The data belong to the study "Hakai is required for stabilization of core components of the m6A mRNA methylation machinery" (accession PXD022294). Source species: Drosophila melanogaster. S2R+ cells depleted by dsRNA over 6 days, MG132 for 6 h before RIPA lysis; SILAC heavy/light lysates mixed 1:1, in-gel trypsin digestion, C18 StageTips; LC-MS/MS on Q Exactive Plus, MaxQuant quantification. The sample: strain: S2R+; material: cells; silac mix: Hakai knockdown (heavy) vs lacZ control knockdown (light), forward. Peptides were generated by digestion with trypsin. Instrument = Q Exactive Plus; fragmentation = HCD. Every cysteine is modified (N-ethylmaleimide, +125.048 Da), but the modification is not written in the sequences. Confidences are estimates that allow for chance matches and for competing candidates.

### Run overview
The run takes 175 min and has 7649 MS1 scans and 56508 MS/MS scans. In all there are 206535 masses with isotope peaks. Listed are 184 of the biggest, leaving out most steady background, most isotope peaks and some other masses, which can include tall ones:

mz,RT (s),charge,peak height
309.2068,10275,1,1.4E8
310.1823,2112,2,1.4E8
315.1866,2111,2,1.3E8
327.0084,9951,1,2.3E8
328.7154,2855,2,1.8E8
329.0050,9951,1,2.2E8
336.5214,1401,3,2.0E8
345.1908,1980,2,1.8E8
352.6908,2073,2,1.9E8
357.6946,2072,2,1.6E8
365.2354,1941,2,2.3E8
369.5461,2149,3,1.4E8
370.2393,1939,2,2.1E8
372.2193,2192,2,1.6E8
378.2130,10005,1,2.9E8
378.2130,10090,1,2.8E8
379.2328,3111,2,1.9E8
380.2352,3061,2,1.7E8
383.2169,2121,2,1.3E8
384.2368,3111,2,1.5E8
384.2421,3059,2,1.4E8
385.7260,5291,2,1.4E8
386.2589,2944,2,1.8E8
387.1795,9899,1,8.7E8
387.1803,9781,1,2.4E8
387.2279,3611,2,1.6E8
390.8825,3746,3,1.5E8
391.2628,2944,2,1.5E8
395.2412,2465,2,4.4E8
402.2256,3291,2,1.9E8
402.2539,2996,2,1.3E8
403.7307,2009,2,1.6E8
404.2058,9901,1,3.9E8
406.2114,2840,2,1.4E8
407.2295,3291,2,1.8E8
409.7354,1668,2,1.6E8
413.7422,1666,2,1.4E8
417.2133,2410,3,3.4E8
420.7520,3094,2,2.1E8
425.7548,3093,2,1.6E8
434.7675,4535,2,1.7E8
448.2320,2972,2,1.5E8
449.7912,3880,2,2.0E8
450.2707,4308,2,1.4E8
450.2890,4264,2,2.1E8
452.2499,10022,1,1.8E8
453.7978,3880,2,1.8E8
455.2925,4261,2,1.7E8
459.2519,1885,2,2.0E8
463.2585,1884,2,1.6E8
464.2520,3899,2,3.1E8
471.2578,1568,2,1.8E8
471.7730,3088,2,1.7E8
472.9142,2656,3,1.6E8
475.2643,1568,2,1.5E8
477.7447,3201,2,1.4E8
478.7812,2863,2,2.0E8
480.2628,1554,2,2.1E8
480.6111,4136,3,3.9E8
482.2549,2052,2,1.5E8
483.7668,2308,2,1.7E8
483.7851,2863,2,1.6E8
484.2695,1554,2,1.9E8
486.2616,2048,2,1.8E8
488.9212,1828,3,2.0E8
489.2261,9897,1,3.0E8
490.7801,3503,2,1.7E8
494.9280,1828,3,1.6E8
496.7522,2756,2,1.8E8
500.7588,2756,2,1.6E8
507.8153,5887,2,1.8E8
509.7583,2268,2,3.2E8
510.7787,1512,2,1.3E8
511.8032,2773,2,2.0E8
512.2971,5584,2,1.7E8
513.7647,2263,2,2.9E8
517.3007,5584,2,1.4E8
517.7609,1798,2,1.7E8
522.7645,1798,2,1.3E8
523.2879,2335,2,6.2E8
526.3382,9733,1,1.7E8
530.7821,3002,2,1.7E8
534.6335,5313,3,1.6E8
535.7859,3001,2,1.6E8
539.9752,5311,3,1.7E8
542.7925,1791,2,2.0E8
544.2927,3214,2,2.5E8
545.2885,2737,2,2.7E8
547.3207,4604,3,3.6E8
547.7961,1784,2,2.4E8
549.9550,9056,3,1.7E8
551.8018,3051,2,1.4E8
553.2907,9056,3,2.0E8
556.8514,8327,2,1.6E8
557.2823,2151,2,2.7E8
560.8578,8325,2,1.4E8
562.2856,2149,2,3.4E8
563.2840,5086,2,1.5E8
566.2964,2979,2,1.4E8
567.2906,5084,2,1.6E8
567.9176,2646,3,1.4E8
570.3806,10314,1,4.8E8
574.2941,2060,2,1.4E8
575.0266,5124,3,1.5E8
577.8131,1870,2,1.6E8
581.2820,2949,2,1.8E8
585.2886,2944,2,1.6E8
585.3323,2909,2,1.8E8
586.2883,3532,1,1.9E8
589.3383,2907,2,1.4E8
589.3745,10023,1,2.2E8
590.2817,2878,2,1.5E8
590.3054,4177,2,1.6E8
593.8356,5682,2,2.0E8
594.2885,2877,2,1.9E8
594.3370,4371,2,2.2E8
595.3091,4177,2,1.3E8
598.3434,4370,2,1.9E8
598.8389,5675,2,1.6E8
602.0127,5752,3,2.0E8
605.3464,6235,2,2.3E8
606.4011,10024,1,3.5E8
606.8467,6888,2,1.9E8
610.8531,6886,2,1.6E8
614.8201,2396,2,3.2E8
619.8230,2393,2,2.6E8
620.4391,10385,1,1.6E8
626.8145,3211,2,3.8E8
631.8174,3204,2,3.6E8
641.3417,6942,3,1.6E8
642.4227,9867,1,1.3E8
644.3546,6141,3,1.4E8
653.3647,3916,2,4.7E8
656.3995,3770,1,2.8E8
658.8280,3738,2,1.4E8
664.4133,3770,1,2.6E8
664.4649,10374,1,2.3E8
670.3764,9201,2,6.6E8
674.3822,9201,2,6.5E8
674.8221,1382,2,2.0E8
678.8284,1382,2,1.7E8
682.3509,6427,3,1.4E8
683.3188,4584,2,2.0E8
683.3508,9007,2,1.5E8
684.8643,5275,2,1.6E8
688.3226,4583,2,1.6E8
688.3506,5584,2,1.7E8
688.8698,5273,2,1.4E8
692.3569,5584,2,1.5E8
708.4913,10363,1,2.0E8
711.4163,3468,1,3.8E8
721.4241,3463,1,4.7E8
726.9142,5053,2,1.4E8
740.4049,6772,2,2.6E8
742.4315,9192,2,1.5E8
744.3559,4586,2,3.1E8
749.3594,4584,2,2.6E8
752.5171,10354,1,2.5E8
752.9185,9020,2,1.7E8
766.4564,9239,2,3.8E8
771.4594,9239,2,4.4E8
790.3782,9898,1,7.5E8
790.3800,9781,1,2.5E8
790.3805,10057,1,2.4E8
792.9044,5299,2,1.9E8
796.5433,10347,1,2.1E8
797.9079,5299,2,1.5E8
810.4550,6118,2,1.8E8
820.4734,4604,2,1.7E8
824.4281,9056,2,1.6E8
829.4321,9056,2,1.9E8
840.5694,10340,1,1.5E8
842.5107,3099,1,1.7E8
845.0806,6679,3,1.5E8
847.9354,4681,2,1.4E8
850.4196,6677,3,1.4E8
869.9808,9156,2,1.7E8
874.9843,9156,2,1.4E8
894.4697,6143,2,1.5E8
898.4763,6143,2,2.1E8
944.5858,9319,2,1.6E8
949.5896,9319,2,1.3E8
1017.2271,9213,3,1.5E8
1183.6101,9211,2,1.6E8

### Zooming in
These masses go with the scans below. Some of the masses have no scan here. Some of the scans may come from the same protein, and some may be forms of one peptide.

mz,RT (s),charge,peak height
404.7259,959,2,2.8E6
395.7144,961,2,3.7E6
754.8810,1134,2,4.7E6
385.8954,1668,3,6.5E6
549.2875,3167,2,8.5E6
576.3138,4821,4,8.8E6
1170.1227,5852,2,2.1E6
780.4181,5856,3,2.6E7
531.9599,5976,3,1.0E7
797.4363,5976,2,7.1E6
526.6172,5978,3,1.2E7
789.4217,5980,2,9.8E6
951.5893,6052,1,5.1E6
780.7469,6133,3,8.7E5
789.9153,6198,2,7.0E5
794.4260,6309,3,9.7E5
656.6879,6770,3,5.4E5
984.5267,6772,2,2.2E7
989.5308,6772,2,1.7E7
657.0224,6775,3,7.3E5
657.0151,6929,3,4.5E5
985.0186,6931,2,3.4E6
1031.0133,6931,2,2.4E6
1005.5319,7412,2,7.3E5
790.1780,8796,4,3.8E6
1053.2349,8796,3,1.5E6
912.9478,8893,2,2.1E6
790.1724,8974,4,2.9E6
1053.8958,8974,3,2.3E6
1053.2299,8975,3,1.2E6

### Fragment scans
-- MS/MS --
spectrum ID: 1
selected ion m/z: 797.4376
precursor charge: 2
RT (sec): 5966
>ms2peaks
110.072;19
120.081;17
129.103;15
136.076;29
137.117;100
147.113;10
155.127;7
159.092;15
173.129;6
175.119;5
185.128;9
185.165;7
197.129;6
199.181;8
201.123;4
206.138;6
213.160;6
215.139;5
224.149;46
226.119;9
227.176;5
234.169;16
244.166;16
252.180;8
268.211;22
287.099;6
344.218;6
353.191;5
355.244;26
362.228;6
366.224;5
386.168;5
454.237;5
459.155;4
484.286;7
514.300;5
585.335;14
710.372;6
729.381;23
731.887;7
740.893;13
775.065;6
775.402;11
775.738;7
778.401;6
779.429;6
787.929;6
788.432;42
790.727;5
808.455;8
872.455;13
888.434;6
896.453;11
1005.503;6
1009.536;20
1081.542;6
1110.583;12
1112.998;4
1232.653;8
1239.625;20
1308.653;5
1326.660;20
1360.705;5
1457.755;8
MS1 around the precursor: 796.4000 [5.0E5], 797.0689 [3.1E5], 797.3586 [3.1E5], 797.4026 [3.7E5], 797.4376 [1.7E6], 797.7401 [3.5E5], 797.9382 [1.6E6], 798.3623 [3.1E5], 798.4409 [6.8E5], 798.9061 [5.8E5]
Candidate sequences:
1) K(+8.01)PQSFNWLTESK(+8.01)L	99%
Source protein: 2-hydroxyacyl-CoA lyase (Hacl, Q7K3B7)
Peak labels: 224.15: internal-SK(+8.01); 788.43: prec-H2O 2+; 355.24: y3; 729.38: y12 2+; 268.21: y2; 1326.66: b11; 1239.63: b10; 1009.54: b8; 120.08: Imm-F; 234.17: b2; 159.09: Imm-W; 585.34: y5; 1110.58: b9; 896.45: b7; 226.12: internal-PQ; 1457.76: y12; 1232.65: y10; 731.89: b12 2+; 484.29: y4; 206.14: internal-SK(+8.01)-H2O; 710.37: b6; 344.22: b3-H2O; 197.13: internal-LT-H2O; 362.23: b3; 353.19: internal-ESK(+8.01); 1308.65: b11-H2O; 1360.71: y11; 454.24: internal-TESK(+8.01); 215.14: internal-LT

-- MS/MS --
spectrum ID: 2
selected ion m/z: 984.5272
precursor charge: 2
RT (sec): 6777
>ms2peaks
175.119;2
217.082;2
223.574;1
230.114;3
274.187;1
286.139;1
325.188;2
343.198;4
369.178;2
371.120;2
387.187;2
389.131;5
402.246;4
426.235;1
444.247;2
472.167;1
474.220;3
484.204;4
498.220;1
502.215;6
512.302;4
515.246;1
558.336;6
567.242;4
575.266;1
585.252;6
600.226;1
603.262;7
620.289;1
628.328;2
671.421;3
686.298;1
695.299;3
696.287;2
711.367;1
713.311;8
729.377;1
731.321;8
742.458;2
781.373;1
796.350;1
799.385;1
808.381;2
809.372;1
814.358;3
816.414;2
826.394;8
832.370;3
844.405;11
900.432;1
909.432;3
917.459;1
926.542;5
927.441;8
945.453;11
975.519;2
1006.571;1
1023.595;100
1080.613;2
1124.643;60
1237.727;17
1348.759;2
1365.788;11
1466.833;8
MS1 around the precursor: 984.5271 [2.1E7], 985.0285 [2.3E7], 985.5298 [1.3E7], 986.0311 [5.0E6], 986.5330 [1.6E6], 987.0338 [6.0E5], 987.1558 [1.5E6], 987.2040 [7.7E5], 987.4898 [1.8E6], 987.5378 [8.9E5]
Candidate sequences:
1) SEGDLTQITPPSALGVQVR	99%
Source protein: 2-hydroxyacyl-CoA lyase (Hacl, Q7K3B7)
Peak labels: 1023.60: y10; 1124.64: y11; 1237.73: y12; 1365.79: y13; 945.45: b9; 844.41: b8; 1466.83: y14; 713.31: b7-H2O; 826.39: b8-H2O; 927.44: b9-H2O; 731.32: b7; 603.26: b6; 502.22: b5; 585.25: b6-H2O; 558.34: y5; 389.13: b4; 926.54: y9; 484.20: b5-H2O; 402.25: y3; 343.20: internal-LTQ; 512.30: y10 2+; 671.42: y6; 474.22: a5; 230.11: internal-TQ; 975.52: prec-H2O 2+; 387.19: internal-GDLT; 175.12: y1; 217.08: b2; 816.41: a8; 371.12: b4-H2O; 444.25: internal-TQIT; 325.19: internal-LTQ-H2O; 742.46: y7; 1348.76: y13-NH3; 917.46: a9; 1006.57: y10-NH3; 426.24: internal-PSALG; 575.27: a6; 274.19: y2; 286.14: internal-GDL

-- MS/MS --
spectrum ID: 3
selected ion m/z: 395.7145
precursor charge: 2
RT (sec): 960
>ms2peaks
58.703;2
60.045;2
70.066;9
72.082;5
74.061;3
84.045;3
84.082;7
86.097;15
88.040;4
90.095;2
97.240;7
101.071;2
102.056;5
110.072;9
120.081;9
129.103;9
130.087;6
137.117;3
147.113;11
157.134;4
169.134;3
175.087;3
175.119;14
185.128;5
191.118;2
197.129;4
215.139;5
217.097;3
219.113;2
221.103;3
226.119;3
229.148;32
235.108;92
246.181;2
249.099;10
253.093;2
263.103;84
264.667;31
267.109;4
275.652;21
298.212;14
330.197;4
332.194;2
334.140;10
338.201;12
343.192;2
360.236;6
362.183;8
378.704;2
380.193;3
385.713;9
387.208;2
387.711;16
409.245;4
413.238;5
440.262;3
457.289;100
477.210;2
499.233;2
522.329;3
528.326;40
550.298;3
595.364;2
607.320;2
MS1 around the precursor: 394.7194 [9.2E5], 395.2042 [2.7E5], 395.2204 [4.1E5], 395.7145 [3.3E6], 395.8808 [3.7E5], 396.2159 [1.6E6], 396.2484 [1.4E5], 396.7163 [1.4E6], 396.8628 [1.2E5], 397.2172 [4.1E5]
Candidate sequences:
1) DFAPGKR	95%
Source protein: 2-hydroxyacyl-CoA lyase (Hacl, Q7K3B7)
Peak labels: 457.29: y4; 235.11: a2; 263.10: b2; 528.33: y5; 229.15: y4 2+; 264.67: y5 2+; 175.12: y1; 338.20: y6 2+; 334.14: b3; 70.07: Imm-P; 120.08: Imm-F; 84.08: Imm-K-NH3; 360.24: y3; 88.04: a1; 440.26: y4-NH3; 226.12: internal-APG; 191.12: internal-FA-CO; 219.11: internal-FA

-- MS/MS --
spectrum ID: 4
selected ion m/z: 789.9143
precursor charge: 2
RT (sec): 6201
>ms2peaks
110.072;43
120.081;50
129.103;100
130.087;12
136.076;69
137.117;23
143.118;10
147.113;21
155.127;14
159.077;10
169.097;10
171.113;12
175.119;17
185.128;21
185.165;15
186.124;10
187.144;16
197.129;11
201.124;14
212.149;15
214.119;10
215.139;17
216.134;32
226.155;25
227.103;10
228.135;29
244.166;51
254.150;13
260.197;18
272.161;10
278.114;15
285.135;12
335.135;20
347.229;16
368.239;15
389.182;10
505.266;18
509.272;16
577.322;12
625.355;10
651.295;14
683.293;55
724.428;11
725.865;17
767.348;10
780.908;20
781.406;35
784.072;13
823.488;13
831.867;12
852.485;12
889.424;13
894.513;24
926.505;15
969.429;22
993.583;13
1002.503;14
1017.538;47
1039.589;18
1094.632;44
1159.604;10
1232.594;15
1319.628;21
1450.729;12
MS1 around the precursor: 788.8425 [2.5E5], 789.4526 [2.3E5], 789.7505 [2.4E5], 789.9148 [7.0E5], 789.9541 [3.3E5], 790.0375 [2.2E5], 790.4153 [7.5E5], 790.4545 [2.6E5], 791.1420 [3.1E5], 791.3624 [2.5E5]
Candidate sequences:
1) KPQ(+0.98)SFNWLTESKL	60%
2) KPQSFN(+0.98)WLTESKL	35%
Same sequence; the site is what is uncertain.
Source protein: 2-hydroxyacyl-CoA lyase (Hacl, Q7K3B7)
Peak labels under the best match: 120.08: Imm-F; 781.41: prec-NH3 2+; 226.16: b2; 1319.63: b11; 780.91: prec-H2O 2+; 260.20: y2; 725.87: y12 2+; 347.23: y3; 1232.59: b10; 1002.50: b8; 889.42: b7; 577.32: y5; 1450.73: y12

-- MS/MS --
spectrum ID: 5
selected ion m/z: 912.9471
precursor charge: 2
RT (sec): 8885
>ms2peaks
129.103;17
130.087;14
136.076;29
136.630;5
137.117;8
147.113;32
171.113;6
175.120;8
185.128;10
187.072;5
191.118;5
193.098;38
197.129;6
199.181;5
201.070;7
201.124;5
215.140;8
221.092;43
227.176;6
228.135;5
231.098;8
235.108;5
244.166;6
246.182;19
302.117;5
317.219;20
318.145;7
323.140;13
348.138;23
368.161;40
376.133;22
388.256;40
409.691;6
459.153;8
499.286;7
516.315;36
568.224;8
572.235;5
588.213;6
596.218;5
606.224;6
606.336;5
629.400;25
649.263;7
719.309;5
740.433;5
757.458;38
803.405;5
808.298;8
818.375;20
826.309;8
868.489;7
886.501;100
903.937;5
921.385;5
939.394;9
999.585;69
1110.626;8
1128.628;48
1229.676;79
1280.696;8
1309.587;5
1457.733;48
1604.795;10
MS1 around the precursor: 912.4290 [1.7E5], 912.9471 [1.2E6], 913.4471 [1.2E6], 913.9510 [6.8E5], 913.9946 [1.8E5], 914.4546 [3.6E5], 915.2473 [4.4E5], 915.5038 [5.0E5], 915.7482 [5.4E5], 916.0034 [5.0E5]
Candidate sequences:
1) GYFCTEIEQLQAAVK	99%
Source protein: 2-hydroxyacyl-CoA lyase (Hacl, Q7K3B7)
Peak labels: 886.50: y8; 1229.68: y11; 999.59: y9; 1457.73: y12; 1128.63: y10; 221.09: b2; 388.26: y4; 368.16: b3; 193.10: a2; 757.46: y7; 516.32: y5; 147.11: y1; 136.08: Imm-Y; 629.40: y6; 348.14: internal-FC-CO; 376.13: internal-FC; 317.22: y3; 246.18: y2; 129.10: y1-H2O; 130.09: y1-NH3; 1604.80: y13; 939.39: b7; 826.31: b6; 808.30: b6-H2O; 459.15: internal-CTE; 1110.63: y10-H2O; 568.22: a4; 231.10: internal-TE; 868.49: y8-H2O; 499.29: y5-NH3; 606.22: internal-FCTE; 171.11: internal-AV; 740.43: y7-NH3; 903.94: prec-H2O 2+; 606.34: y11-H2O 2+; 1309.59: b10; 572.24: internal-CTEI; 921.39: b7-H2O; 596.22: b4

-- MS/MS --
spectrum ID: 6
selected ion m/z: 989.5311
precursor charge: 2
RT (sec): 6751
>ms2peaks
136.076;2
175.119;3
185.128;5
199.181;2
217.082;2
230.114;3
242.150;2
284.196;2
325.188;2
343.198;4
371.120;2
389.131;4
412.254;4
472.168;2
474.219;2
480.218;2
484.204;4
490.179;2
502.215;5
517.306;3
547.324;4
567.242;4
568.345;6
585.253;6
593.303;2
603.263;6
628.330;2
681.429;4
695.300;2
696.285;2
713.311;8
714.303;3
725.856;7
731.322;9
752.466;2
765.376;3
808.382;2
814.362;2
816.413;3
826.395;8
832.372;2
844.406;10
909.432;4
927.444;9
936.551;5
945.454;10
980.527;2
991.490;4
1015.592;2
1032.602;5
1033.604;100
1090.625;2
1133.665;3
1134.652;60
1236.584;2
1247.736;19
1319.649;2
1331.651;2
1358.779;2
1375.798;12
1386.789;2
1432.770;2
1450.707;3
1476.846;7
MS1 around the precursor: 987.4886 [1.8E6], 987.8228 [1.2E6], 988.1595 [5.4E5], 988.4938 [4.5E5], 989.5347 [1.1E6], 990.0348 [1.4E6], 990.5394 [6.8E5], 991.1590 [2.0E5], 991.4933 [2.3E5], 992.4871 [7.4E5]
Against scan 2, the neutral mass is about 10.01 Da heavier. The peaks in common include scan 2's b2, b4, b5, b6, b7, b8 and b9. Moved by the same mass: that scan's y1 to 185.13, y2 to 284.20, y3 to 412.25, y5 to 568.35, y6 to 681.43.
Candidate sequences:
1) SEGDLTQITPPSALGVQVR(+10.01)	99%
Source protein: 2-hydroxyacyl-CoA lyase (Hacl, Q7K3B7)
Peak labels: 1033.60: y10; 1134.65: y11; 1247.74: y12; 1375.80: y13; 844.41: b8; 945.45: b9; 731.32: b7; 927.44: b9-H2O; 826.40: b8-H2O; 713.31: b7-H2O; 1476.85: y14; 568.35: y5; 585.25: b6-H2O; 603.26: b6; 936.55: y9; 502.22: b5; 185.13: y1; 389.13: b4; 412.25: y3; 681.43: y6; 484.20: b5-H2O; 343.20: internal-LTQ; 816.41: a8; 1450.71: b15-NH3; 517.31: y10 2+; 230.11: internal-TQ; 474.22: a5; 980.53: prec-H2O 2+; 325.19: internal-LTQ-H2O; 217.08: b2; 1358.78: y13-NH3; 371.12: b4-H2O; 752.47: y7; 1015.59: y10-H2O; 242.15: internal-QI; 284.20: y2

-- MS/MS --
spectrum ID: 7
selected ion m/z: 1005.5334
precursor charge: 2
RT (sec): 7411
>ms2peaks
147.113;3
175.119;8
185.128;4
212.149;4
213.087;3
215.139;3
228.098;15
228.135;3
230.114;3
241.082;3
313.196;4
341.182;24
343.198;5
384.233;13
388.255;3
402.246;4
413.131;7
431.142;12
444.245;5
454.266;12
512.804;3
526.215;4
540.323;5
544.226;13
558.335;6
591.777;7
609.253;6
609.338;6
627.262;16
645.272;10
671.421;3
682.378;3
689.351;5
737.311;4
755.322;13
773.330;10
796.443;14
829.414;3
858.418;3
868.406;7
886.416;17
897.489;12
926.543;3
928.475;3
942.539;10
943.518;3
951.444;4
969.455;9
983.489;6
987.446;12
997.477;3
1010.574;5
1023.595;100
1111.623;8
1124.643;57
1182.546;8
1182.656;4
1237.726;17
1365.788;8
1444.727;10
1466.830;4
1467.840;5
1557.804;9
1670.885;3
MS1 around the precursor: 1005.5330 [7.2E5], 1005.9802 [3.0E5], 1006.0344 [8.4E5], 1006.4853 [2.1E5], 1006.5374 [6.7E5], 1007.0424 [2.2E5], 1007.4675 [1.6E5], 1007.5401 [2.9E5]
Relative to scan 2, this peptide measures about 42.01 Da heavier. Shared peaks include scan 2's y5, y6, y9, y10, y11, y12, y13 and y14. Shifted by that mass: that scan's b4 to 431.14, b5 to 544.23, b6 to 645.27, b7 to 773.33, b8 to 886.42.
Candidate sequences:
1) (+42.01)-SEGDLTQITPPSALGVQVR	85%
2) something else	15%
Source protein: 2-hydroxyacyl-CoA lyase (Hacl, Q7K3B7)
Peak labels: 1023.60: y10; 1124.64: y11; 1237.73: y12; 886.42: b8; 627.26: b6-H2O; 755.32: b7-H2O; 544.23: b5; 384.23: y3-H2O; 431.14: b4; 645.27: b6; 773.33: b7; 969.46: b9-H2O; 1365.79: y13; 175.12: y1; 868.41: b8-H2O; 413.13: b4-H2O; 558.34: y5; 343.20: internal-LTQ; 1467.84: y14 isotope; 444.25: internal-TQIT; 1466.83: y14; 402.25: y3; 185.13: internal-AL; 526.22: b5-H2O; 215.14: internal-LT; 230.11: internal-TQ; 671.42: y6; 926.54: y9; 241.08: b2-H2O; 228.14: internal-VQ; 858.42: a8

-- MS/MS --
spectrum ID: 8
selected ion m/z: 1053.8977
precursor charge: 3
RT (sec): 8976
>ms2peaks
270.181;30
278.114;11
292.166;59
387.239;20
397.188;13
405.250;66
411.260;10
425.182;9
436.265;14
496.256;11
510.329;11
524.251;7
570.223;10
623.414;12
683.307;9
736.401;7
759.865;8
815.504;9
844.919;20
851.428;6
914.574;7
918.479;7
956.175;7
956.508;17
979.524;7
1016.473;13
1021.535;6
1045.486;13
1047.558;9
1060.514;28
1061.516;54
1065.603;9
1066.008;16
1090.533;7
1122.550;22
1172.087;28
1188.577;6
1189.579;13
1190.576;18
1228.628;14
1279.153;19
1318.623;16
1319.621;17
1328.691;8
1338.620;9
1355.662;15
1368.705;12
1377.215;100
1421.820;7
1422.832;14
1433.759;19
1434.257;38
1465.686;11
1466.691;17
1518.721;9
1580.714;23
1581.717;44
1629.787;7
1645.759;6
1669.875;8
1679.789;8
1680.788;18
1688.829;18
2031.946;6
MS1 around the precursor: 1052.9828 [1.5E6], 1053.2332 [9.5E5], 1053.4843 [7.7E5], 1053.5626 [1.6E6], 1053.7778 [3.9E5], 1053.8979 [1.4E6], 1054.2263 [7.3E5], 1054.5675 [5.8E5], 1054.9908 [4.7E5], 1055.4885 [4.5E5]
Candidate sequences:
1) YKLPVTIVIVNNN(+0.98)GIYGGFDKDTFEAIR as its M+2 isotope	80%
2) YKLPVTIVIVN(+0.98)NNGIYGGFDKDTFEAIR as its M+2 isotope	5%
3) something else	15%
Source protein: 2-hydroxyacyl-CoA lyase (Hacl, Q7K3B7)
Peak labels under the best match: 1377.22: y25 2+; 405.25: b3; 292.17: b2; 1434.26: y26 2+ isotope; 1172.09: y21 2+; 1122.55: y20 2+; 387.24: b3-H2O; 844.92: y15 2+; 1433.76: y26 2+; 1279.15: y23 2+; 1688.83: y15; 956.51: y26 3+ isotope; 1066.01: y19 2+; 1355.66: y12; 1228.63: y22 2+; 1016.47: y18 2+; 1368.71: y25-NH3 2+; 623.41: internal-PVTIVI; 510.33: internal-PVTIV; 278.11: internal-YGG; 411.26: internal-LPVT; 1518.72: y13; 815.50: b7; 425.18: internal-YGGF; 1047.56: prec-NH3 3+; 759.87: y13 2+; 1328.69: y24 2+; 956.18: y26 3+; 979.52: y8; 918.48: y25 3+; 736.40: y6; 914.57: b8; 2031.95: y18; 851.43: y7

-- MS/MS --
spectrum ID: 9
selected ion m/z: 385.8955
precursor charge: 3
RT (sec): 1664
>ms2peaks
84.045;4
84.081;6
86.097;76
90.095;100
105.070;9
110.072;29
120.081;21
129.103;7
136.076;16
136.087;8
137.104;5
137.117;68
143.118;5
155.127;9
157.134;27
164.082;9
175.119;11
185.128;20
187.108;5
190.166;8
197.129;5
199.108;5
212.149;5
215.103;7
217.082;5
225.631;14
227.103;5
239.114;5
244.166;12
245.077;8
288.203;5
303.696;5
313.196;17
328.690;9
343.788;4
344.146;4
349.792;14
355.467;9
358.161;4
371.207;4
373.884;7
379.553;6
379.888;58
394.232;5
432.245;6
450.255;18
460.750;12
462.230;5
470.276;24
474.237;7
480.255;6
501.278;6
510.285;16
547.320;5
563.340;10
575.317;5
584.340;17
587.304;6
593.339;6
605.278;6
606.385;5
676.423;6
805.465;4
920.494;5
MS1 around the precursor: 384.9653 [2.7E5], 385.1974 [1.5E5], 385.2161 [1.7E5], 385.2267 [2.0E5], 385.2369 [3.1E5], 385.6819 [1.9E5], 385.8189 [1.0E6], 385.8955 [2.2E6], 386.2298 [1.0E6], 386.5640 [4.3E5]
Candidate sequences: unidentified

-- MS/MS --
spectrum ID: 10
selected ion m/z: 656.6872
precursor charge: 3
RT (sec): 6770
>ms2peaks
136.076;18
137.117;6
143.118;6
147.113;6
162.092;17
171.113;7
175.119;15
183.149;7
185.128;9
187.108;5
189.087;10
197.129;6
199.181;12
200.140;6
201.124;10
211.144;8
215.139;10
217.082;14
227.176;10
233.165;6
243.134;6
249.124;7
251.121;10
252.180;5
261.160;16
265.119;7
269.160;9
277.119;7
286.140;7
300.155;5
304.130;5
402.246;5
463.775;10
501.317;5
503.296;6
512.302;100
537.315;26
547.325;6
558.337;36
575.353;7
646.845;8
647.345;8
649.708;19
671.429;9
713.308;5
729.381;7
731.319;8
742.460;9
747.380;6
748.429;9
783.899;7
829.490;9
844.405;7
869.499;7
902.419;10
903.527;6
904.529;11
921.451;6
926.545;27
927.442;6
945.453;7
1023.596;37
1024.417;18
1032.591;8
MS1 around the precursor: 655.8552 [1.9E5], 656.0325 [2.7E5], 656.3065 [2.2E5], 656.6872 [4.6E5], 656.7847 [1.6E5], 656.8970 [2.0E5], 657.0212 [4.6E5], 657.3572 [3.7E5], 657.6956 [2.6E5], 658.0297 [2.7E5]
Same neutral mass as scan 2, at another charge and at about the same time. Recurring here: that scan's b9, y1, y3, y5, y7, y9, y10 and y10 2+.
Candidate sequences:
1) SEGDLTQITPPSALGVQVR	99%
Source protein: 2-hydroxyacyl-CoA lyase (Hacl, Q7K3B7)
Peak labels: 512.30: y10 2+; 1023.60: y10; 558.34: y5; 926.55: y9; 175.12: y1; 217.08: b2; 463.78: y9 2+; 215.14: internal-LT; 189.09: a2; 829.49: y8; 742.46: y7; 185.13: internal-AL; 731.32: b7; 171.11: internal-LG; 286.14: internal-GDL; 945.45: b9; 844.41: b8; 503.30: y10-H2O 2+; 143.12: internal-LG-CO; 927.44: b9-H2O; 197.13: internal-LT-H2O; 713.31: b7-H2O; 501.32: y4; 402.25: y3

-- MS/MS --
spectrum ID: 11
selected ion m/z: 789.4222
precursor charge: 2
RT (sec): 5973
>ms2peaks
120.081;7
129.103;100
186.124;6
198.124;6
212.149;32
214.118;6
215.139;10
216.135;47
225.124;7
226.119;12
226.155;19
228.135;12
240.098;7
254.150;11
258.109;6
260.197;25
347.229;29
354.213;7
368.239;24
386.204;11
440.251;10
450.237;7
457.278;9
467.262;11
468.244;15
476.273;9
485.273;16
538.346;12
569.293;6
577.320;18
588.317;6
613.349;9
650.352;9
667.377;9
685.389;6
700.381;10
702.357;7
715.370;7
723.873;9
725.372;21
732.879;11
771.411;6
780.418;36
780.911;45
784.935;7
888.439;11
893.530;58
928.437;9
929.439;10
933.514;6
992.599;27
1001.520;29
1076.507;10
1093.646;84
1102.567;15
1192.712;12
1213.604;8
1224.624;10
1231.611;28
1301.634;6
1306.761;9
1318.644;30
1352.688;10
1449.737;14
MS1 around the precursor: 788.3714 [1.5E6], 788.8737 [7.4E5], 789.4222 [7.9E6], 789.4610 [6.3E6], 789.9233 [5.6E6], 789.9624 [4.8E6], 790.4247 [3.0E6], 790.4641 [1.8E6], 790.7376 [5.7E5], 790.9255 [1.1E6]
Candidate sequences:
1) KPQSFNWLTESKL	99%
Source protein: 2-hydroxyacyl-CoA lyase (Hacl, Q7K3B7)
Peak labels: 780.91: prec-NH3 2+; 780.42: prec-H2O 2+; 1318.64: b11; 1001.52: b8; 347.23: y3; 1231.61: b10; 260.20: y2; 725.37: y12 2+; 226.16: b2; 577.32: y5; 1102.57: b9; 1449.74: y12; 888.44: b7; 1352.69: y11; 1224.62: y10; 476.27: y4; 723.87: b12 2+; 1213.60: b10-H2O; 120.08: Imm-F; 702.36: b6; 354.21: b3; 588.32: b5

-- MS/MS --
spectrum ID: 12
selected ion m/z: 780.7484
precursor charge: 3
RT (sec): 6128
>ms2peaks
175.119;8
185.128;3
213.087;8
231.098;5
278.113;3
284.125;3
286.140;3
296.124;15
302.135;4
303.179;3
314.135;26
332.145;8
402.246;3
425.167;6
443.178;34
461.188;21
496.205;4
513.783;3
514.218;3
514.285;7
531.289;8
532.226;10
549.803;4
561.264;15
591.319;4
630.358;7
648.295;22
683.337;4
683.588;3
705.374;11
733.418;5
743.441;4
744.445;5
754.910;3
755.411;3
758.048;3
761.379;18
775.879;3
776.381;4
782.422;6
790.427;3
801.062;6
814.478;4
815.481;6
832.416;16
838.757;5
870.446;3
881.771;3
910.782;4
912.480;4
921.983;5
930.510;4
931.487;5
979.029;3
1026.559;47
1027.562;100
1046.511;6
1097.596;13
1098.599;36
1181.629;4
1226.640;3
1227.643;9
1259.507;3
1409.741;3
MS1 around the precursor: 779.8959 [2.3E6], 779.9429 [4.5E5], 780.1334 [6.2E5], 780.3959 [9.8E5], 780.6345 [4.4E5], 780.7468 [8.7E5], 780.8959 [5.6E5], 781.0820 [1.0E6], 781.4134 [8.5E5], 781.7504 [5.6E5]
Candidate sequences:
1) AANQLTDRPTIIN(+0.98)VAISPSSDR	90%
Source protein: 2-hydroxyacyl-CoA lyase (Hacl, Q7K3B7)
Peak labels: 648.30: y6; 761.38: y7; 832.42: y8; 561.26: y5; 705.37: b13 2+; 175.12: y1; 1046.51: y10; 931.49: y9; 921.98: y17 2+; 591.32: b11 2+; 1181.63: b11; 1409.74: b13; 755.41: b14 2+ isotope; 754.91: b14 2+; 286.14: internal-N(+0.98)VA; 790.43: b15 2+; 870.45: b8

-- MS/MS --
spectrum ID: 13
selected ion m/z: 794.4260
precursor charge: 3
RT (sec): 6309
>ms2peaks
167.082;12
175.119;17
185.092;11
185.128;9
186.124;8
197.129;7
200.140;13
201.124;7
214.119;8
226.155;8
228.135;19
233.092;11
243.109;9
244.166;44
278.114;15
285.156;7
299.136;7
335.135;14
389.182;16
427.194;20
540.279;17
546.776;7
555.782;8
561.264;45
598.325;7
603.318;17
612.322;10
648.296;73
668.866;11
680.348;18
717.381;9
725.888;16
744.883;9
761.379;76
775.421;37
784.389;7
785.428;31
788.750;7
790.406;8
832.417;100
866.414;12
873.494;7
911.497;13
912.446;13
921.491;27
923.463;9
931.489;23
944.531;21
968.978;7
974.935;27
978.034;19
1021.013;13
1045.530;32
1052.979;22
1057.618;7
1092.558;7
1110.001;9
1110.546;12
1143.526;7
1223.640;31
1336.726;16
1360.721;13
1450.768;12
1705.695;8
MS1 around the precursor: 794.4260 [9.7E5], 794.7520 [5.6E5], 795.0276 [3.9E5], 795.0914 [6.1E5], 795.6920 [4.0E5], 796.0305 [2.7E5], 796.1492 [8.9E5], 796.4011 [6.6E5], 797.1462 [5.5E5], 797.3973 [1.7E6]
Relative to scan 12, this peptide measures about 41.03 Da heavier. Recurring here: that scan's y1, y5, y6, y7, y8 and y9. Moved by the same mass, divided by the ion's charge: that scan's b13 to 1450.77, b13 2+ to 725.89, b14 2+ to 775.42.
Candidate sequences:
1) (+42.01)-AANQLTDRPTIINVAISPSSDR	70%
2) something else	30%
Source protein: 2-hydroxyacyl-CoA lyase (Hacl, Q7K3B7), if the peptide is right
Peak labels: 832.42: y8; 761.38: y7; 648.30: y6; 561.26: y5; 775.42: b14 2+; 1045.53: y10; 1223.64: b11; 921.49: y17 2+; 931.49: y9; 427.19: b4; 228.14: internal-IN; 978.03: y18 2+; 175.12: y1; 603.32: b11-H2O 2+; 540.28: b5; 1336.73: b12; 725.89: b13 2+; 200.14: internal-IN-CO; 167.08: b2-H2O; 1110.55: b10; 1450.77: b13; 668.87: b12 2+; 185.09: b2; 612.32: b11 2+; 717.38: b13-NH3 2+; 185.13: internal-AI; 243.11: internal-NQ; 555.78: b10 2+; 214.12: internal-NV; 186.12: internal-NV-CO; 299.14: b3; 201.12: internal-IS; 788.75: prec-NH3 3+; 285.16: internal-NVA; 546.78: b10-H2O 2+

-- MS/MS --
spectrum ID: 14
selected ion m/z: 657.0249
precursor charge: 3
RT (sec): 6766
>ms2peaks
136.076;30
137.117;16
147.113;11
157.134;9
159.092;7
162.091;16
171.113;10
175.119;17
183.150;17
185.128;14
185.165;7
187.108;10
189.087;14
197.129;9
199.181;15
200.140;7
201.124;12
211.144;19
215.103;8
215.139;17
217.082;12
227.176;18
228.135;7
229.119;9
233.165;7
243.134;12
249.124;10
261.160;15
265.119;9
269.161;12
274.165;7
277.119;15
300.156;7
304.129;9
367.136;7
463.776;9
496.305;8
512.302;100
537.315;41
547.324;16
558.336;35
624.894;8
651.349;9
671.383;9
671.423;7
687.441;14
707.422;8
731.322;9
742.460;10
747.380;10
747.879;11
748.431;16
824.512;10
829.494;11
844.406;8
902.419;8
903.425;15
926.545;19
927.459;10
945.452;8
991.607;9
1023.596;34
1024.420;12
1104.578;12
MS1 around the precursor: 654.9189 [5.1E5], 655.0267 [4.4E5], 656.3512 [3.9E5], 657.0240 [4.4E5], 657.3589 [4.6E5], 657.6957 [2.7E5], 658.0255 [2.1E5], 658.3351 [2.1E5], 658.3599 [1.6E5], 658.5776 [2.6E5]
Candidate sequences:
1) SEGDLTQITPPSALGVQVR as its M+1 isotope	90%
Source protein: 2-hydroxyacyl-CoA lyase (Hacl, Q7K3B7)
Peak labels: 512.30: y10 2+; 558.34: y5; 1023.60: y10; 926.55: y9; 175.12: y1; 189.09: a2; 217.08: b2; 829.49: y8; 742.46: y7; 731.32: b7; 463.78: y9 2+; 945.45: b9; 844.41: b8; 671.42: y6

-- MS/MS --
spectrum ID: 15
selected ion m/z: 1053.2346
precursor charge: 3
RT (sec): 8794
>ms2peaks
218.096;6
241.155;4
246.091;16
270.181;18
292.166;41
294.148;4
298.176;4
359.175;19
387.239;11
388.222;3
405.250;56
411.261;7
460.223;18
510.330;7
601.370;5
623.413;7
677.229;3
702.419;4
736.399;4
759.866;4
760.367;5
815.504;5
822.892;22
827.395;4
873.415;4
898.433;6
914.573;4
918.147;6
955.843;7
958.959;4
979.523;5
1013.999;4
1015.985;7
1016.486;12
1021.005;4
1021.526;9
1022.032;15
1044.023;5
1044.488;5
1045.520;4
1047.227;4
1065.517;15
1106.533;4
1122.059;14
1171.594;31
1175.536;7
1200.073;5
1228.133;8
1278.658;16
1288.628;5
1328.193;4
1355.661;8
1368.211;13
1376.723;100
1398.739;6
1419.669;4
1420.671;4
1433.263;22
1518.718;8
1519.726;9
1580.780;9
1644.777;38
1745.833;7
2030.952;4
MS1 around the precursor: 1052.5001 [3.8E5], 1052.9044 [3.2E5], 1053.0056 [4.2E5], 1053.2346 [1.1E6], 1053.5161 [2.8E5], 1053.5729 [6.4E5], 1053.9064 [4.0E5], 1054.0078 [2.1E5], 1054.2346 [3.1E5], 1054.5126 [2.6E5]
Candidate sequences:
1) YKLPVTIVIVNNNGIYGGFDKDTFEAIR as its M+1 isotope	99%
Source protein: 2-hydroxyacyl-CoA lyase (Hacl, Q7K3B7)
Peak labels: 1376.72: y25 2+; 405.25: b3; 292.17: b2; 1171.59: y21 2+; 1433.26: y26 2+; 1278.66: y23 2+; 1065.52: y19 2+; 1122.06: y20 2+; 1368.21: y25-NH3 2+; 1016.49: y18 2+ isotope; 387.24: b3-H2O; 1519.73: y13 isotope; 1228.13: y22 2+; 1355.66: y12; 1518.72: y13; 1015.99: y18 2+; 955.84: y26 3+; 623.41: internal-PVTIVI; 411.26: internal-LPVT; 510.33: internal-PVTIV; 918.15: y25 3+; 979.52: y8; 601.37: b5; 815.50: b7; 760.37: y13 2+ isotope; 759.87: y13 2+; 2030.95: y18; 914.57: b8; 1047.23: prec-NH3 3+; 298.18: internal-PVT; 1328.19: y24 2+; 702.42: b6; 958.96: y17 2+; 736.40: y6; 388.22: b3-NH3

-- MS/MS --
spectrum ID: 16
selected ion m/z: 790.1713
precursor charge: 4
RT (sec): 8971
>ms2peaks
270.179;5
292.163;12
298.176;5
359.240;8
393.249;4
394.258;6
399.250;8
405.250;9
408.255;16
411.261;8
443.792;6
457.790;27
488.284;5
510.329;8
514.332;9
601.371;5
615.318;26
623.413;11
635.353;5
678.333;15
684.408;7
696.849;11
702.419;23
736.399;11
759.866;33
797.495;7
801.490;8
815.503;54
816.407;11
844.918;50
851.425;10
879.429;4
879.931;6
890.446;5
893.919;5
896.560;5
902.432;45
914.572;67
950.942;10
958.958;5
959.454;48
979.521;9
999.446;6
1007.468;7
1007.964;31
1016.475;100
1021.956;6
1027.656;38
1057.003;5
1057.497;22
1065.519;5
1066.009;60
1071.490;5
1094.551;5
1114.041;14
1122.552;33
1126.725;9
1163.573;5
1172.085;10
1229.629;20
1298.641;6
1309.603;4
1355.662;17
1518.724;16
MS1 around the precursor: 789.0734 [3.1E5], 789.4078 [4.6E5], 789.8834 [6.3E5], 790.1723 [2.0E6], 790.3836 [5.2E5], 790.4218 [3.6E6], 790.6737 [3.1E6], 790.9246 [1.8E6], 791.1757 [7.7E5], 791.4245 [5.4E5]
Candidate sequences:
1) YKLPVTIVIVNNN(+0.98)GIYGGFDKDTFEAIR	98%
Source protein: 2-hydroxyacyl-CoA lyase (Hacl, Q7K3B7)
Peak labels: 1016.48: y18 2+; 914.57: b8; 1066.01: y19 2+; 815.50: b7; 844.92: y15 2+; 959.45: y17 2+; 902.43: y16 2+; 1027.66: b9; 1122.55: y20 2+; 759.87: y13 2+; 1007.96: y18-NH3 2+; 457.79: b8 2+; 702.42: b6; 1057.50: y19-NH3 2+; 1355.66: y12; 408.26: b7 2+; 1518.72: y13; 678.33: y12 2+; 1114.04: y20-NH3 2+; 292.16: b2; 736.40: y6; 816.41: y14 2+; 623.41: internal-PVTIVI; 851.43: y7; 950.94: y17-NH3 2+; 1172.09: y21 2+; 514.33: b9 2+; 405.25: b3; 979.52: y8; 1126.73: b10; 510.33: internal-PVTIV; 359.24: y3; 411.26: internal-LPVT; 399.25: b7-H2O 2+; 797.50: b7-H2O; 684.41: b6-H2O; 1007.47: y18-H2O 2+; 1298.64: y11; 298.18: internal-PVT; 896.56: b8-H2O; 893.92: y16-NH3 2+; 488.28: y4; 1163.57: y21-NH3 2+; 601.37: b5; 1094.55: y9; 1057.00: y19-H2O 2+; 635.35: y5

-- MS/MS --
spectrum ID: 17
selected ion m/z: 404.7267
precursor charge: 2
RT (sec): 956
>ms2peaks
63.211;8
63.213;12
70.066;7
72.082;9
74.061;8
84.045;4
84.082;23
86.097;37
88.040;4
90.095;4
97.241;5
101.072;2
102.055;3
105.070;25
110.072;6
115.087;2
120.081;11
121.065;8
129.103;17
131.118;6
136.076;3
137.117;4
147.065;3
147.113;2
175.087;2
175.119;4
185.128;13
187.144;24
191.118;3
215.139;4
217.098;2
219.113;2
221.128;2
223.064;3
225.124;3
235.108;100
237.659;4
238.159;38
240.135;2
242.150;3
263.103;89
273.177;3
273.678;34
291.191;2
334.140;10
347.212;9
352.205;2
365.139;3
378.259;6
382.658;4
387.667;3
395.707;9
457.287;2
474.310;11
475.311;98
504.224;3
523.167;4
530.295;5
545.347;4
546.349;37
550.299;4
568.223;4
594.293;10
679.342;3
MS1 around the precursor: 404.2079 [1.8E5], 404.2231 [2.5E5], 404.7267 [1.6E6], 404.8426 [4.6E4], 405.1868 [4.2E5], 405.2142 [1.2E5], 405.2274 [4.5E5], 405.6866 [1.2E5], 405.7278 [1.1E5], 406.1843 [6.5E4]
Relative to scan 3, this peptide measures about 18.02 Da heavier. Shared peaks include that scan's b2 and b3. Moved by the same mass, divided by the ion's charge: scan 3's y3 to 378.26, y4 to 475.31, y4 2+ to 238.16, y5 to 546.35, y5 2+ to 273.68.
Candidate sequences:
1) DFAPGK(+8.01)R(+10.01)	98%
Source protein: 2-hydroxyacyl-CoA lyase (Hacl, Q7K3B7)
Peak labels: 235.11: a2; 475.31: y4; 263.10: b2; 238.16: y4 2+; 546.35: y5; 273.68: y5 2+; 185.13: y1; 120.08: Imm-F; 334.14: b3; 347.21: y6 2+; 70.07: Imm-P; 378.26: y3; 88.04: a1; 191.12: internal-FA-CO; 219.11: internal-FA; 291.19: internal-PGK(+8.01)

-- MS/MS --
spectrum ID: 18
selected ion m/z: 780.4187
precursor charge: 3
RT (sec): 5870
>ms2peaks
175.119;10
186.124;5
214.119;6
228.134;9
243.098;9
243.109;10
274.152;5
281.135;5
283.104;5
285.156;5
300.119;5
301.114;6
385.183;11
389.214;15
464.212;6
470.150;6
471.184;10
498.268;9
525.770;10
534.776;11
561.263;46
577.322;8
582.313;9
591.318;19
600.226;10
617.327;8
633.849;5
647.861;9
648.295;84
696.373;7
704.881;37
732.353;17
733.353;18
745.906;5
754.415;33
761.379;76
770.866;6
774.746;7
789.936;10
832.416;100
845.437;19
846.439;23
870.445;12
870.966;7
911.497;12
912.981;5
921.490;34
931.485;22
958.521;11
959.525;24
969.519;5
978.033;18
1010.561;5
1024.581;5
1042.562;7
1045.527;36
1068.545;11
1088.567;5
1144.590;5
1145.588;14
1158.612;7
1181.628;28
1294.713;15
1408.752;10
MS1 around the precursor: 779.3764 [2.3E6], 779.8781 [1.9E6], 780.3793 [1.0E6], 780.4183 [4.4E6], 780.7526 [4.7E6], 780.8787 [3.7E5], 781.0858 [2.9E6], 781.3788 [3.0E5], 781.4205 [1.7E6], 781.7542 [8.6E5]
Relative to scan 12, this peptide measures about 0.99 Da lighter. Shared peaks include scan 12's b11, b11 2+, y1, y5, y6, y7, y8 and y9. Moved by the same mass, divided by the ion's charge: that scan's b13 to 1408.75, b13 2+ to 704.88, b14 2+ to 754.42, b15 2+ to 789.94, y10 to 1045.53.
Candidate sequences:
1) AANQLTDRPTIINVAISPSSDR	99%
Source protein: 2-hydroxyacyl-CoA lyase (Hacl, Q7K3B7)
Peak labels: 832.42: y8; 648.30: y6; 761.38: y7; 561.26: y5; 704.88: b13 2+; 1045.53: y10; 921.49: y17 2+; 754.42: b14 2+; 1181.63: b11; 931.49: y9; 591.32: b11 2+; 978.03: y18 2+; 1294.71: b12; 870.45: b8; 1068.55: b10; 385.18: b4; 534.78: b10 2+; 525.77: b10-H2O 2+; 1408.75: b13; 789.94: b15 2+; 243.11: internal-NQ; 175.12: y1; 582.31: b11-H2O 2+; 647.86: b12 2+; 498.27: b5; 228.13: internal-IN; 696.37: b13-NH3 2+; 870.97: y16 2+; 1158.61: y11; 774.75: prec-NH3 3+; 214.12: internal-NV; 464.21: y4; 745.91: b14-NH3 2+; 969.52: y18-NH3 2+; 912.98: y17-NH3 2+; 281.14: y5 2+; 285.16: internal-NVA; 186.12: internal-NV-CO

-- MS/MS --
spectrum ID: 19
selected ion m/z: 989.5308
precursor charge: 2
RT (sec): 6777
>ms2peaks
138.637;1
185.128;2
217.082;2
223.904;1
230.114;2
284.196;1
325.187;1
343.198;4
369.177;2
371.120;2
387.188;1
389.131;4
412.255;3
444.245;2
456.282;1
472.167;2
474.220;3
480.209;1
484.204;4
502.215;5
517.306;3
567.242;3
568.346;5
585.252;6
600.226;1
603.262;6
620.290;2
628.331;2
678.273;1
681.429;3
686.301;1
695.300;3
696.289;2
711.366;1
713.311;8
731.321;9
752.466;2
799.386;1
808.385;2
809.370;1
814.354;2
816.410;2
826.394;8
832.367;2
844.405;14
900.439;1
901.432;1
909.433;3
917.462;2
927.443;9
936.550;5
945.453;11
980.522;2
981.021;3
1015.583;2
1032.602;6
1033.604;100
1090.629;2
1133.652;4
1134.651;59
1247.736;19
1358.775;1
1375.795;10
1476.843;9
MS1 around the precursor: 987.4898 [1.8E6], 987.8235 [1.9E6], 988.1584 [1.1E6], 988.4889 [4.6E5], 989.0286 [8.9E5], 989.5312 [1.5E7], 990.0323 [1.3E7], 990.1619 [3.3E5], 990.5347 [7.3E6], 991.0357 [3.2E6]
The same precursor as scan 6 and at about the same time. Shared peaks include scan 6's y7, y9, y10, y10 2+, y11, y12, y13 and y14.
Candidate sequences:
1) SEGDLTQITPPSALGVQVR(+10.01)	99%
Source protein: 2-hydroxyacyl-CoA lyase (Hacl, Q7K3B7)
Peak labels: 1033.60: y10; 1134.65: y11; 1247.74: y12; 844.41: b8; 945.45: b9; 1375.80: y13; 731.32: b7; 927.44: b9-H2O; 1476.84: y14; 713.31: b7-H2O; 826.39: b8-H2O; 585.25: b6-H2O; 603.26: b6; 568.35: y5; 936.55: y9; 502.22: b5; 389.13: b4; 484.20: b5-H2O; 343.20: internal-LTQ; 517.31: y10 2+; 412.26: y3; 681.43: y6; 981.02: prec-NH3 2+; 474.22: a5; 230.11: internal-TQ; 816.41: a8; 185.13: y1; 752.47: y7; 980.52: prec-H2O 2+; 217.08: b2; 917.46: a9; 444.25: internal-TQIT; 371.12: b4-H2O; 1358.78: y13-NH3; 387.19: internal-GDLT; 325.19: internal-LTQ-H2O; 284.20: y2; 456.28: internal-LTQI

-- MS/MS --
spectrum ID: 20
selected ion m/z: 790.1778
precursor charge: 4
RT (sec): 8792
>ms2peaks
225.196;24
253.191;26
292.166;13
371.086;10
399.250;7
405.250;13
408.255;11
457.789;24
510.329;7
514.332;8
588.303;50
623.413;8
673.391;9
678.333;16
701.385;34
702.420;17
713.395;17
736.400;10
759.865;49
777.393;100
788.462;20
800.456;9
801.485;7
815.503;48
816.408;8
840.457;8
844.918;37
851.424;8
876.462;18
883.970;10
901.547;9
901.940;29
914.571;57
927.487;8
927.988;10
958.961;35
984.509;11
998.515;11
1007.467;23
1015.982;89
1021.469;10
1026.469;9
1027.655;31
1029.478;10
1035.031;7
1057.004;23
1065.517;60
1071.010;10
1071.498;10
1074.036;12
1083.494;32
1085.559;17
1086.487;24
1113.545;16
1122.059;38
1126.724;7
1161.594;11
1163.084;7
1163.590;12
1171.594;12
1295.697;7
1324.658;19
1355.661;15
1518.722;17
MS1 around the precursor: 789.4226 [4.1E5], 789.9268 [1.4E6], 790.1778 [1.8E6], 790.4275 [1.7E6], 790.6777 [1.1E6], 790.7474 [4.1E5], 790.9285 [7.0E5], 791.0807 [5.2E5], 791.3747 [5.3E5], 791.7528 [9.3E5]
Candidate sequences:
1) YKLPVTIVIVNNNGIYGGFDKDTFEAIR as its M+1 isotope	99%
Source protein: 2-hydroxyacyl-CoA lyase (Hacl, Q7K3B7)
Peak labels: 1015.98: y18 2+; 1065.52: y19 2+; 914.57: b8; 759.87: y13 2+; 815.50: b7; 1122.06: y20 2+; 844.92: y15 2+; 958.96: y17 2+; 1027.66: b9; 901.94: y16 2+; 457.79: b8 2+; 1007.47: y18-NH3 2+; 1057.00: y19-NH3 2+; 1518.72: y13; 702.42: b6; 1113.55: y20-NH3 2+; 678.33: y12 2+; 1355.66: y12; 405.25: b3; 292.17: b2; 1171.59: y21 2+; 1163.59: y21-NH3 2+ isotope; 408.26: b7 2+; 736.40: y6; 623.41: internal-PVTIVI; 816.41: y14 2+; 514.33: b9 2+; 851.42: y7; 1163.08: y21-NH3 2+; 510.33: internal-PVTIV; 399.25: b7-H2O 2+; 1126.72: b10

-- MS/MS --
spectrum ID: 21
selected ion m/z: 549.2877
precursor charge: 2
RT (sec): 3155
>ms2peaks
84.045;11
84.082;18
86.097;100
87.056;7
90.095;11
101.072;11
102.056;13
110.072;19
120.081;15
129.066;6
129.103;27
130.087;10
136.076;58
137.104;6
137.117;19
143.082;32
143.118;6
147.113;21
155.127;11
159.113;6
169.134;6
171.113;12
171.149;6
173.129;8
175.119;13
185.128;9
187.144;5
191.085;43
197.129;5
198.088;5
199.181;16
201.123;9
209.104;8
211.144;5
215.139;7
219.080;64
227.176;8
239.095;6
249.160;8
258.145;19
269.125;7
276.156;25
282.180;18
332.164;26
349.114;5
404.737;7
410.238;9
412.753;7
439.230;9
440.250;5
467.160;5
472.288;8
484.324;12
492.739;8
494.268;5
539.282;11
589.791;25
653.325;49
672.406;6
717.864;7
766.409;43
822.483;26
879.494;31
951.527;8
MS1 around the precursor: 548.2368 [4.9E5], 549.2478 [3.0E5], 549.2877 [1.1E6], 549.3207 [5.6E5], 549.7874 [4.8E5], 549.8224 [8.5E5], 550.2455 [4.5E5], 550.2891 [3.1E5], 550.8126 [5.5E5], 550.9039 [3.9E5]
Candidate sequences:
1) SMLLNEQPR(+10.01)	99%
Source protein: 2-hydroxyacyl-CoA lyase (Hacl, Q7K3B7)
Peak labels: 86.10: Imm-L/I; 219.08: b2; 653.33: y5; 191.09: a2; 766.41: y6; 879.49: y7; 332.16: b3; 282.18: y2; 102.06: Imm-E; 101.07: Imm-Q; 539.28: y4; 84.05: Imm-E-H2O; 410.24: y3; 185.13: y1; 87.06: Imm-N; 440.25: y7 2+

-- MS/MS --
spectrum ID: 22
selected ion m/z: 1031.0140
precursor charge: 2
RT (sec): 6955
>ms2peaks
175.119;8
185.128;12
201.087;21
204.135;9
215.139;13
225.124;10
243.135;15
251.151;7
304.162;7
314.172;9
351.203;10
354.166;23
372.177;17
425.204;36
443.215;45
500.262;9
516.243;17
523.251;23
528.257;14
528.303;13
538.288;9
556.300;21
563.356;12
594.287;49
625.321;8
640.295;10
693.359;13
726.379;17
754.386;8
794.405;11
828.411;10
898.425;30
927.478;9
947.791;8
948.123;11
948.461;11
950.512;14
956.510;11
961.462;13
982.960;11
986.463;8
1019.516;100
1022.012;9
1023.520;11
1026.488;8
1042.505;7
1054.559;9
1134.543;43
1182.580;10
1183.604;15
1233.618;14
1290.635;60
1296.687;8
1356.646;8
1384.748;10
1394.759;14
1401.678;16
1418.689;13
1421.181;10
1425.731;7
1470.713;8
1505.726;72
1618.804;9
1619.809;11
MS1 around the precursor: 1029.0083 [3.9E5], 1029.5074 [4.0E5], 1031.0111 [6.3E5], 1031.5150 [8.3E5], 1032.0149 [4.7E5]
Candidate sequences: no reliable match

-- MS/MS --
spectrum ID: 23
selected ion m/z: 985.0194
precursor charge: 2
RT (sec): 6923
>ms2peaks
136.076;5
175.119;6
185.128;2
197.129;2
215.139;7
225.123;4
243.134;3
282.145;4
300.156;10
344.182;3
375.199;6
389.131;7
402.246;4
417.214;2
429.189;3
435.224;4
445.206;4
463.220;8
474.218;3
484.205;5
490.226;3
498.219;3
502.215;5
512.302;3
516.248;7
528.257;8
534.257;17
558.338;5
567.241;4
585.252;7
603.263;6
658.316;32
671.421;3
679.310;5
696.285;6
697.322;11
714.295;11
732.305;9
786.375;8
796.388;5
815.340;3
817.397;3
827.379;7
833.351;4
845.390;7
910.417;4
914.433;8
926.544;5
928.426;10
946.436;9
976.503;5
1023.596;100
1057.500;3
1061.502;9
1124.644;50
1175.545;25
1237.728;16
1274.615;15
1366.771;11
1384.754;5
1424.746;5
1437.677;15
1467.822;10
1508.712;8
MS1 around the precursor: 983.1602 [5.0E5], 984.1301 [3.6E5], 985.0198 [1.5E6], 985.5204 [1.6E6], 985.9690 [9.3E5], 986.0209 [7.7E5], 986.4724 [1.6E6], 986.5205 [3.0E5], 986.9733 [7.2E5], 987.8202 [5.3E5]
Compared with scan 2, this peptide measures about 0.98 Da heavier. Recurring here: that scan's y3, y5, y6, y9, y10, y10 2+, y11 and y12. Shifted by that mass: that scan's b7 to 732.31, b8 to 845.39, b9 to 946.44, y13 to 1366.77, y14 to 1467.82.
Candidate sequences:
1) SEGDLTQ(+0.98)ITPPSALGVQVR	99%
Source protein: 2-hydroxyacyl-CoA lyase (Hacl, Q7K3B7)
Peak labels: 1023.60: y10; 1124.64: y11; 1237.73: y12; 714.30: b7-H2O; 1366.77: y13; 928.43: b9-H2O; 1467.82: y14; 732.31: b7; 946.44: b9; 845.39: b8; 827.38: b8-H2O; 389.13: b4; 215.14: internal-LT; 585.25: b6-H2O; 603.26: b6; 175.12: y1; 926.54: y9; 558.34: y5; 502.22: b5; 976.50: prec-NH3 2+; 484.21: b5-H2O; 402.25: y3; 282.15: internal-PPS; 512.30: y10 2+; 671.42: y6; 474.22: a5; 344.18: internal-LTQ(+0.98); 817.40: a8; 243.13: internal-Q(+0.98)I; 197.13: internal-LT-H2O; 185.13: internal-AL

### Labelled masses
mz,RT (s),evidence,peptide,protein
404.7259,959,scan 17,DFAPGK(+8.01)R(+10.01),Hacl
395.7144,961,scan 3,DFAPGKR,Hacl
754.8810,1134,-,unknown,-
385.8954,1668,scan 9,unknown,-
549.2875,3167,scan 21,SMLLNEQPR(+10.01),Hacl
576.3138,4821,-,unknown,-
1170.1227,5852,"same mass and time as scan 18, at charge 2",AANQLTDRPTIINVAISPSSDR,Hacl
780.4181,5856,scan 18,AANQLTDRPTIINVAISPSSDR,Hacl
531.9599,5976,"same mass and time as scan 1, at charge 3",K(+8.01)PQSFNWLTESK(+8.01)L,Hacl
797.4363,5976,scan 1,K(+8.01)PQSFNWLTESK(+8.01)L,Hacl
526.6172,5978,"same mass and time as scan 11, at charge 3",KPQSFNWLTESKL,Hacl
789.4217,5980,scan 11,KPQSFNWLTESKL,Hacl
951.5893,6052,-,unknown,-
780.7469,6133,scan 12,AANQLTDRPTIIN(+0.98)VAISPSSDR,Hacl
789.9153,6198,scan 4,KPQ(+0.98)SFNWLTESKL (site uncertain),Hacl
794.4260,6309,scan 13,(+42.01)-AANQLTDRPTIINVAISPSSDR (uncertain),"Hacl, if the peptide is right"
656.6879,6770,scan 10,SEGDLTQITPPSALGVQVR,Hacl
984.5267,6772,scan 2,SEGDLTQITPPSALGVQVR,Hacl
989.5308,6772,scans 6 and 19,SEGDLTQITPPSALGVQVR(+10.01),Hacl
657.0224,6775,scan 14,SEGDLTQITPPSALGVQVR as its M+1 isotope,Hacl
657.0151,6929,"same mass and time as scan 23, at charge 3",SEGDLTQ(+0.98)ITPPSALGVQVR,Hacl
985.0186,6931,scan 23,SEGDLTQ(+0.98)ITPPSALGVQVR,Hacl
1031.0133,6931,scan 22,unknown,-
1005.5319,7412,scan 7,(+42.01)-SEGDLTQITPPSALGVQVR,Hacl
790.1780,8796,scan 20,YKLPVTIVIVNNNGIYGGFDKDTFEAIR as its M+1 isotope,Hacl
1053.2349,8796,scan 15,YKLPVTIVIVNNNGIYGGFDKDTFEAIR as its M+1 isotope,Hacl
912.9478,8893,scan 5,GYFCTEIEQLQAAVK,Hacl
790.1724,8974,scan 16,YKLPVTIVIVNNN(+0.98)GIYGGFDKDTFEAIR,Hacl
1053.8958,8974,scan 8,YKLPVTIVIVNNN(+0.98)GIYGGFDKDTFEAIR as its M+2 isotope (uncertain),Hacl
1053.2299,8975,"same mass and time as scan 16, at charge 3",YKLPVTIVIVNNN(+0.98)GIYGGFDKDTFEAIR,Hacl

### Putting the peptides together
- Scans 1, 2, 3, 4, 5, 6, 7, 8, 10, 11, 12, 14, 15, 16, 17, 18, 19, 20, 21 and 23: 7 peptides of 2-hydroxyacyl-CoA lyase (Hacl, Q7K3B7). These scans cover residues 397-405, 432-438, 461-507 and 519-568 of its 568 residues. Scan 13 may belong here too.